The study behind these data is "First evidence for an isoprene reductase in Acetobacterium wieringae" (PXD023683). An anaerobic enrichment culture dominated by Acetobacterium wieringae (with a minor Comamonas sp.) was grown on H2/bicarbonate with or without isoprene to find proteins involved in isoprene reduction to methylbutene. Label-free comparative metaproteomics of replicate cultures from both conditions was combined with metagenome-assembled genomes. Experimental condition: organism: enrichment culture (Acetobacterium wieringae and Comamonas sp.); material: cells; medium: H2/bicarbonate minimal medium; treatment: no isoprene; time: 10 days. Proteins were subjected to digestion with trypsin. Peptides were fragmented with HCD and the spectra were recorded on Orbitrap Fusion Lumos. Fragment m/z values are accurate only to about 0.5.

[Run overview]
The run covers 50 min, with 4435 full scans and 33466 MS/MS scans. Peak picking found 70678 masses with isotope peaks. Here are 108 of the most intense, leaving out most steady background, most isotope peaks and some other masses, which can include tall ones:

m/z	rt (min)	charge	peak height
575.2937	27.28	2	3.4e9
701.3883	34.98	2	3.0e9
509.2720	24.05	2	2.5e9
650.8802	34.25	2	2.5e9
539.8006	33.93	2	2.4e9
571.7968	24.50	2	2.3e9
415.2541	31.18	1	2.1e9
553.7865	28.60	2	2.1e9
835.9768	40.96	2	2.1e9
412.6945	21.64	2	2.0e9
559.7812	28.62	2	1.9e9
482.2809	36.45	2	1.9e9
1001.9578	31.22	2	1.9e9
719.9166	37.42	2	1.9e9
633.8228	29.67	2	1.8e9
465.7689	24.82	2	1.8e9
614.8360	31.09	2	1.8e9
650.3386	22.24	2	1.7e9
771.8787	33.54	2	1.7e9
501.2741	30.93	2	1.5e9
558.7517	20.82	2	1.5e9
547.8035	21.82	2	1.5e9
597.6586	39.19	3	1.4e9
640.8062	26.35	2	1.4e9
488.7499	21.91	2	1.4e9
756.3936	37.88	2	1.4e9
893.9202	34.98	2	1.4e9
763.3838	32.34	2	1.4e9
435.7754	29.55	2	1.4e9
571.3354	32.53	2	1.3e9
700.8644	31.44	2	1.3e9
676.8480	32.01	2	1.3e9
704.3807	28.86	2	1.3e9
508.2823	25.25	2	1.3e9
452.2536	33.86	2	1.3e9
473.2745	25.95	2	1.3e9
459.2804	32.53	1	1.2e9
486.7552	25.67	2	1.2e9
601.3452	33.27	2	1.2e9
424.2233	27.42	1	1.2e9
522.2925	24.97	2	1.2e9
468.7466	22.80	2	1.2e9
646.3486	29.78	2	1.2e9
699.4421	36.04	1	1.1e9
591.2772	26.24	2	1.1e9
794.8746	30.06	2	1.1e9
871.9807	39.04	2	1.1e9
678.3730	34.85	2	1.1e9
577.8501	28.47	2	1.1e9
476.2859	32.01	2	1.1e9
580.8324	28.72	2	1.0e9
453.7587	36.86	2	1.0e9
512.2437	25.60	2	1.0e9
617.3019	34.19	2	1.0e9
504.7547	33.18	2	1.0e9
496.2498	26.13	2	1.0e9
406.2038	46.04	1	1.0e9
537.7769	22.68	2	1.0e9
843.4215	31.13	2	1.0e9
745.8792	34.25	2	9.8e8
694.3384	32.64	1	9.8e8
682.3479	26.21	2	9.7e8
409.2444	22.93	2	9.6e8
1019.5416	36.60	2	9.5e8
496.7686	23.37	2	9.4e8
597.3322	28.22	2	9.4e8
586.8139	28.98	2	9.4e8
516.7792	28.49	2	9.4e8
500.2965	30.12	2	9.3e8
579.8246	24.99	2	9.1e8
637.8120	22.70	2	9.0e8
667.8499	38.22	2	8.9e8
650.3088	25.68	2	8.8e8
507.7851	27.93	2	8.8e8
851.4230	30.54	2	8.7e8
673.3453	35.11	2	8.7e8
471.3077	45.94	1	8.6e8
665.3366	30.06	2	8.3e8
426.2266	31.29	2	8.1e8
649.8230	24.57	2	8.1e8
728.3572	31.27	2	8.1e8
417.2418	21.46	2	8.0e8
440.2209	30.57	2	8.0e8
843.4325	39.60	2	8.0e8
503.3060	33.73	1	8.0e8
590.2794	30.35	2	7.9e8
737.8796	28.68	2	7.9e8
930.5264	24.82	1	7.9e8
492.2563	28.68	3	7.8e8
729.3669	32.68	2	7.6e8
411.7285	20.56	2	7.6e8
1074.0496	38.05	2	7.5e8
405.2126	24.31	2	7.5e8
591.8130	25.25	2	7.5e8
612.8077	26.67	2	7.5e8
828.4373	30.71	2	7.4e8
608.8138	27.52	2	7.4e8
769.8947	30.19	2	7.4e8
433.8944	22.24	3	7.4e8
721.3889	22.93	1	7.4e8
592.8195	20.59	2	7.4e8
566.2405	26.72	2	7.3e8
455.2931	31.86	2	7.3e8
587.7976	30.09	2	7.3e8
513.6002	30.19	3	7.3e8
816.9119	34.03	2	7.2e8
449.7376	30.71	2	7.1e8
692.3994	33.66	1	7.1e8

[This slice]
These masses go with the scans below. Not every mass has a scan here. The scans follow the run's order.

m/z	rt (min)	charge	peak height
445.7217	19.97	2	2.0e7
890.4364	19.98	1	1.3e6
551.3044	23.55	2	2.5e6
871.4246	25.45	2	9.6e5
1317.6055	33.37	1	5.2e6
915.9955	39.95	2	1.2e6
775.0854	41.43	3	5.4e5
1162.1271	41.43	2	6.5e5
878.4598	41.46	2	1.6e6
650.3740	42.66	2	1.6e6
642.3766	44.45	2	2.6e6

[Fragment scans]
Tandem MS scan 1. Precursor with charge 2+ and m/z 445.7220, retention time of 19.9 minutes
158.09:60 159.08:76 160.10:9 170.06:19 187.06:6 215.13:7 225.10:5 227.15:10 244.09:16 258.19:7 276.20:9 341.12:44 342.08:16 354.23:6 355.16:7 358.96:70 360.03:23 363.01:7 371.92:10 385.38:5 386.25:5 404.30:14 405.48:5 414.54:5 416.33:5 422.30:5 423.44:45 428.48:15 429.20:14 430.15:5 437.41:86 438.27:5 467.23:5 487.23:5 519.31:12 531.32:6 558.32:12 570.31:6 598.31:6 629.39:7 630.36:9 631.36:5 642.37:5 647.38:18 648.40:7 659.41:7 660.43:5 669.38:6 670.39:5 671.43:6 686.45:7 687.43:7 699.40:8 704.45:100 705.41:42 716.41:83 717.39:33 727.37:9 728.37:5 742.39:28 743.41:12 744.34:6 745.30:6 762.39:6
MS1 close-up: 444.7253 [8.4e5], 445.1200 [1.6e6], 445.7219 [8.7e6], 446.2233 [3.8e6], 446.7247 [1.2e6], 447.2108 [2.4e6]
What it could be:
- WGQDKEK - 0.99
Annotated peaks: 227.15: b2-NH3, 244.09: b2, 258.19: y2-H2O, 276.20: y2, 354.23: b3-H2O, 355.16: b3-NH3, 386.25: y3-H2O, 404.30: y3, 405.48: y3 M+1, 487.23: b4, 519.31: y4, 598.31: b5-NH3, 629.39: y5-H2O, 630.36: y5-NH3, 647.38: y5, 648.40: y5 M+1, 686.45: y6-H2O, 704.45: y6, 705.41: y6 M+1, 727.37: b6-NH3, 728.37: b6-NH3 M+1

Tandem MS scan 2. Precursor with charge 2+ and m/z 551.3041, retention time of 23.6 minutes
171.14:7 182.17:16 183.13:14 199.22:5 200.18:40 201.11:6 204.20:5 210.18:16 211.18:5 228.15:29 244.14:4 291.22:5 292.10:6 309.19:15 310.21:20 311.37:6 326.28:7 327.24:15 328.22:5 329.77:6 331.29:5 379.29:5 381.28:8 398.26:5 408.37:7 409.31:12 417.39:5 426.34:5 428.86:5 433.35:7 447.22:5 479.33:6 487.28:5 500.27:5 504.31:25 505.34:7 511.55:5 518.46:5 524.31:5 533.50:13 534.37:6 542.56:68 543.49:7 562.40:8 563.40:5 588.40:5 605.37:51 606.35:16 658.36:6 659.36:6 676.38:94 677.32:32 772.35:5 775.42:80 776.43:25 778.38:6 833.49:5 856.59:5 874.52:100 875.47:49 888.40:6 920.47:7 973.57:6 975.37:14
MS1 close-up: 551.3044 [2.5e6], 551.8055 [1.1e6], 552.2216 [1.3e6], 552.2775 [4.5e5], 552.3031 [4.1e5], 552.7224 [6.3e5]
What it could be:
- QVVVATGSNAR - 0.99
Annotated peaks: 200.18: a2, 210.18: b2-H2O, 228.15: b2, 309.19: b3-H2O, 310.21: b3-NH3, 327.24: b3, 398.26: a4, 408.37: b4-H2O, 409.31: b4-NH3, 426.34: b4, 447.22: y4, 479.33: b5-H2O, 504.31: y5, 505.34: y5 M+1, 542.56: p-H2O(2+), 588.40: y6-NH3, 605.37: y6, 606.35: y6 M+1, 658.36: y7-H2O, 676.38: y7, 677.32: y7 M+1, 775.42: y8, 776.43: y8 M+1, 874.52: y9, 875.47: y9 M+1, 973.57: y10

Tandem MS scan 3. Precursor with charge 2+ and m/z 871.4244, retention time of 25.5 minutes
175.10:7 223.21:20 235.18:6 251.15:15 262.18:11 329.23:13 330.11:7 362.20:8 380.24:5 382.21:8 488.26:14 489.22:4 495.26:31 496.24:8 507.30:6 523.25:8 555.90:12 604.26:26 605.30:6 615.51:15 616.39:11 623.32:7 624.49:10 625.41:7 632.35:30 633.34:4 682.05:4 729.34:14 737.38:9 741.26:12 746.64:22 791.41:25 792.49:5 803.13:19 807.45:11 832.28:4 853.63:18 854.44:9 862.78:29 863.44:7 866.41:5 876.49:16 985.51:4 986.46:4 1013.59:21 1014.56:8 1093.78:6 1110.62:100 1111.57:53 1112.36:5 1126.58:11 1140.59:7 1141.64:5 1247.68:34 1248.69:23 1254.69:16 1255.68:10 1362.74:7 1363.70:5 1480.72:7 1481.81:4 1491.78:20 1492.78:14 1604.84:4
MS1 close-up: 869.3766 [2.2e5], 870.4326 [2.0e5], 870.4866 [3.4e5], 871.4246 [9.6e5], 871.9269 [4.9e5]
What it could be:
- HIEDHPHFIQPESR - 0.99
Annotated peaks: 175.10: y1, 223.21: a2, 251.15: b2, 262.18: y2, 362.20: b3-H2O, 380.24: b3, 488.26: y4, 489.22: y4 M+1, 495.26: b4, 496.24: b4 M+1, 555.90: y9(2+), 604.26: a5, 615.51: y10-H2O(2+), 616.39: y5, 624.49: y10(2+), 632.35: b5, 633.34: b5 M+1, 682.05: y11(2+), 729.34: b6 or y6, 737.38: y12-H2O(2+), 746.64: y12(2+), 803.13: y13(2+), 862.78: p-H2O(2+), 866.41: b7, 876.49: y7, 985.51: a8, 1013.59: y8, 1014.56: y8 M+1, 1110.62: y9, 1111.57: y9 M+1, 1126.58: b9, 1247.68: y10, 1248.69: y10 M+1, 1254.69: b10, 1255.68: b10 M+1, 1362.74: y11, 1363.70: y11 M+1, 1480.72: b12, 1481.81: b12 M+1, 1491.78: y12, 1492.78: y12 M+1, 1604.84: y13

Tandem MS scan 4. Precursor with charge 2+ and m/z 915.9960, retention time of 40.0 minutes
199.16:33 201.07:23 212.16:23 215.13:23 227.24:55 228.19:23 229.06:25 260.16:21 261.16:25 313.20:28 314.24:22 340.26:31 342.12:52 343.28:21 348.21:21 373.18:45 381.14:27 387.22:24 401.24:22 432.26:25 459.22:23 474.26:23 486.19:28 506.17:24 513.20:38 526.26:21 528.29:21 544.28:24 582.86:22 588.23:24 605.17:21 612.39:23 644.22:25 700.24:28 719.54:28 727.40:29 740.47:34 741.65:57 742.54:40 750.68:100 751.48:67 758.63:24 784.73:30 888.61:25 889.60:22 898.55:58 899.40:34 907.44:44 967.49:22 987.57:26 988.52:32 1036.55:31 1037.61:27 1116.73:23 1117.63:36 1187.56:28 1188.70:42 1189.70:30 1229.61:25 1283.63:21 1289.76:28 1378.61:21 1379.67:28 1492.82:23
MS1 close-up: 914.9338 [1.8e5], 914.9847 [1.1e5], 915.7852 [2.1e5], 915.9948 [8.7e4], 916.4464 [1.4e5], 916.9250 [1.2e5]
What it could be:
- LLLLDNIDYNGLTPEK - 0.99
Annotated peaks: 199.16: a2, 227.24: b2, 340.26: b3, 373.18: y3, 474.26: y4, 644.22: y6, 758.63: y7, 907.44: p-H2O(2+), 1036.55: y9, 1187.56: b10, 1378.61: y12

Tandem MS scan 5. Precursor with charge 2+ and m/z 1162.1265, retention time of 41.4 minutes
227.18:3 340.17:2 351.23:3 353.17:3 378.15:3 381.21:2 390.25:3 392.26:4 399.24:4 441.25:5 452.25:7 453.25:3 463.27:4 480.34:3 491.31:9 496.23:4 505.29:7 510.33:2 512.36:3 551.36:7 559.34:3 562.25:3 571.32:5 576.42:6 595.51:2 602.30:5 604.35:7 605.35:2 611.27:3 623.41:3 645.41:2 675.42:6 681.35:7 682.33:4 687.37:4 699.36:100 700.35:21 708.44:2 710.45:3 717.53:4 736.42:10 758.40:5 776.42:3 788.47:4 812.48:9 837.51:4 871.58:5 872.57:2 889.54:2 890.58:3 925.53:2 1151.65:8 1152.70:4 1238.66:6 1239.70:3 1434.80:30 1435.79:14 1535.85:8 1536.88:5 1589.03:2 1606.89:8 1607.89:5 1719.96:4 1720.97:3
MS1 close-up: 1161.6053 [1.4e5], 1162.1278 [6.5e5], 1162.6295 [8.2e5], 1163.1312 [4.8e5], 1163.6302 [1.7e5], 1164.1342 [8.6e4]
What it could be:
- ILYDVLATPVSPELLPPDADGK - 0.99
Annotated peaks: 227.18: b2, 602.30: y6, 604.35: b5, 605.35: b5 M+1, 681.35: y7-H2O, 699.36: y7, 700.35: y7 M+1, 717.53: b6, 788.47: b7, 812.48: y8, 871.58: b8-H2O, 889.54: b8, 925.53: y9, 1151.65: y11, 1152.70: y11 M+1, 1238.66: y12, 1239.70: y12 M+1, 1434.80: y14, 1435.79: y14 M+1, 1535.85: y15, 1536.88: y15 M+1, 1719.96: y17, 1720.97: y17 M+1

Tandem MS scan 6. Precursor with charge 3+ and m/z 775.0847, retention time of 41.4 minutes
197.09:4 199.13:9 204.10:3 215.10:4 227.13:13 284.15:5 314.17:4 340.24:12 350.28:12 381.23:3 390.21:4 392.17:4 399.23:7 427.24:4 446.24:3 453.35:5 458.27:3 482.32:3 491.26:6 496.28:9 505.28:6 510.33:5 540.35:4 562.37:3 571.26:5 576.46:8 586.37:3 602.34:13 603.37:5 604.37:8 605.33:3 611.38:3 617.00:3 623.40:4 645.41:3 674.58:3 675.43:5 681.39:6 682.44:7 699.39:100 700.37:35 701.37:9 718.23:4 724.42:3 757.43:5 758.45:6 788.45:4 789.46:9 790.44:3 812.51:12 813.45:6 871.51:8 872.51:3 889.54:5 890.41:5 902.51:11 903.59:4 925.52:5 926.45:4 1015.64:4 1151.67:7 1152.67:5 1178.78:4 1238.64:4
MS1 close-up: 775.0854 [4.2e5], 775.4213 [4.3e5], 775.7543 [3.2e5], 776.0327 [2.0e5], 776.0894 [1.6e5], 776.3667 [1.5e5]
The same neutral mass as scan 5, in a different charge state and at about the same time. The peaks in common include scan 5's b7, b8, y6, y7, y8, y9, y11 and y12.
What it could be:
- ILYDVLATPVSPELLPPDADGK - 0.99
Annotated peaks: 199.13: a2, 204.10: y2, 227.13: b2, 350.28: y7(2+), 586.37: b5-H2O, 602.34: y6, 603.37: y6 M+1, 604.37: b5, 605.33: b5 M+1, 681.39: y7-H2O, 699.39: y7, 700.37: y7 M+1, 788.45: b7, 812.51: y8, 813.45: y8 M+1, 871.51: b8-H2O, 872.51: b8-H2O M+1, 889.54: b8, 925.52: y9, 1151.67: y11, 1152.67: y11 M+1, 1238.64: y12

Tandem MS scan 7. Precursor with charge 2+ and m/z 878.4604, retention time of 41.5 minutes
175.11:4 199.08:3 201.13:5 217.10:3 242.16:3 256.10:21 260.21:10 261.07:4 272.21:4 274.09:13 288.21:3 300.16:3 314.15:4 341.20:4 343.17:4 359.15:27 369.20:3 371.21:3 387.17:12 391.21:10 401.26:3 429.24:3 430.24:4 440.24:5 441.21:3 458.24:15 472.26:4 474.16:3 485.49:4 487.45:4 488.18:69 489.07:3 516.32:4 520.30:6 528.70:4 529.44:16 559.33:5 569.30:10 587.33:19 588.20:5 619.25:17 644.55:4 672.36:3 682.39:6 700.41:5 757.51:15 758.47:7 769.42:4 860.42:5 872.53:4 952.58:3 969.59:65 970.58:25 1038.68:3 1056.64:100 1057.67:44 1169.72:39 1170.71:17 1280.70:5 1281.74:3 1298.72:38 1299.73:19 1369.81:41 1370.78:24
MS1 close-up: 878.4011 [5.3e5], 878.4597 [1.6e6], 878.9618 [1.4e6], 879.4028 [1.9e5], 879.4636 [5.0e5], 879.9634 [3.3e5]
What it could be:
- DTGLAEISPDLDQILR - 0.99
Annotated peaks: 175.11: y1, 199.08: b2-H2O, 217.10: b2, 256.10: b3-H2O, 274.09: b3, 288.21: y2, 359.15: a4, 369.20: b4-H2O, 387.17: b4, 401.26: y3, 430.24: a5, 440.24: b5-H2O, 458.24: b5, 485.49: y8(2+), 529.44: y4, 559.33: a6, 569.30: b6-H2O, 587.33: b6, 588.20: b6 M+1, 644.55: y5, 672.36: a7, 682.39: b7-H2O, 700.41: b7, 757.51: y6, 758.47: y6 M+1, 769.42: b8-H2O, 872.53: y7, 952.58: y8-NH3, 969.59: y8, 970.58: y8 M+1, 1038.68: y9-H2O, 1056.64: y9, 1057.67: y9 M+1, 1169.72: y10, 1170.71: y10 M+1, 1280.70: y11-H2O, 1298.72: y11, 1299.73: y11 M+1, 1369.81: y12, 1370.78: y12 M+1

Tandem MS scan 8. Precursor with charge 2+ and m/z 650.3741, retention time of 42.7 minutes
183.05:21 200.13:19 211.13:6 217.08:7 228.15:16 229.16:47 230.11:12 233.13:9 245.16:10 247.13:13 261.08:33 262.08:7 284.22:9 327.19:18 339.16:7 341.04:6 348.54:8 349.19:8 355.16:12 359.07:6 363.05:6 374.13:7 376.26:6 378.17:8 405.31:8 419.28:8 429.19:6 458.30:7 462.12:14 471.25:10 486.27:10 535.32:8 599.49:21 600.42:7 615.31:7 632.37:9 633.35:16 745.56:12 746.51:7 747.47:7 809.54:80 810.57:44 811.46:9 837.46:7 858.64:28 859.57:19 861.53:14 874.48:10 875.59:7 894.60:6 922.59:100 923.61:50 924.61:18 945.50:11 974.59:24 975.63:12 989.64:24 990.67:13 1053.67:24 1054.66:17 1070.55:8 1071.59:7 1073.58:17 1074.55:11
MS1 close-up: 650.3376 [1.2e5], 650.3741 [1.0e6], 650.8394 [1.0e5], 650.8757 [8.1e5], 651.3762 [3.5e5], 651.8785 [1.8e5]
What it could be:
- KPM[+15.9949]ILPILMEV - 0.98
Annotated peaks: 229.16: y2-H2O, 247.13: y2, 355.16: b3-H2O, 378.17: y3, 405.31: b7(2+), 458.30: a4, 486.27: b4, 599.49: b5, 600.42: b5 M+1, 809.54: b7, 810.57: b7 M+1, 894.60: a8, 922.59: b8, 923.61: b8 M+1, 1053.67: b9, 1054.66: b9 M+1

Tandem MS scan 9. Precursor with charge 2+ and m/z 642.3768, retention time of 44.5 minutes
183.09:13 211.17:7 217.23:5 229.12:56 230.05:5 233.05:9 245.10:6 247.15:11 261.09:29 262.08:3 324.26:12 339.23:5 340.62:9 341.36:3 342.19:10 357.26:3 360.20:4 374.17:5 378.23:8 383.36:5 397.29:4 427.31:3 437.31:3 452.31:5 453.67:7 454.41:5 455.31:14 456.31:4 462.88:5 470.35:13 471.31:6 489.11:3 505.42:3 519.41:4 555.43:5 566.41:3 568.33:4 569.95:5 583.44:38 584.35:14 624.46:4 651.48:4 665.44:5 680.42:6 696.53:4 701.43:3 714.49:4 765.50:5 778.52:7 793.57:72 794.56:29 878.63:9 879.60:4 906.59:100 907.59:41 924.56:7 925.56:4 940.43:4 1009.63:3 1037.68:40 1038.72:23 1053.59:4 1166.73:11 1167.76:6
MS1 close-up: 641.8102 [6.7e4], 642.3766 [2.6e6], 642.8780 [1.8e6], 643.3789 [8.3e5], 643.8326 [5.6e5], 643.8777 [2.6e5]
Compared with scan 8, this peptide measures about 15.99 Da lighter. Recurring here: scan 8's y2 and y3. Shifted by that mass: scan 8's b4 to 470.35, b5 to 583.44, b7 to 793.57, b8 to 906.59, b9 to 1037.68.
What it could be:
- KPMILPILMEV - 0.99
Annotated peaks: 229.12: y2-H2O, 247.15: y2, 339.23: b3-H2O, 357.26: b3, 360.20: y3-H2O, 378.23: y3, 452.31: b4-H2O, 470.35: b4, 555.43: a5, 566.41: b5-NH3, 583.44: b5, 584.35: b5 M+1, 680.42: b6, 701.43: y6, 793.57: b7, 794.56: b7 M+1, 878.63: a8, 906.59: b8, 907.59: b8 M+1, 1037.68: b9, 1038.72: b9 M+1, 1166.73: b10, 1167.76: b10 M+1

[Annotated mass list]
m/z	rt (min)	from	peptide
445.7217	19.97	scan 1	WGQDKEK
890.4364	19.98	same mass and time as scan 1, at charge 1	WGQDKEK
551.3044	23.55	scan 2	QVVVATGSNAR
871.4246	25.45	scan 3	HIEDHPHFIQPESR
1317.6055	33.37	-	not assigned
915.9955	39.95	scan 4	LLLLDNIDYNGLTPEK
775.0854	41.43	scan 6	ILYDVLATPVSPELLPPDADGK
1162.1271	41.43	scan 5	ILYDVLATPVSPELLPPDADGK
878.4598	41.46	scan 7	DTGLAEISPDLDQILR
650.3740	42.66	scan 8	KPM[+15.9949]ILPILMEV
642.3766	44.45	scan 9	KPMILPILMEV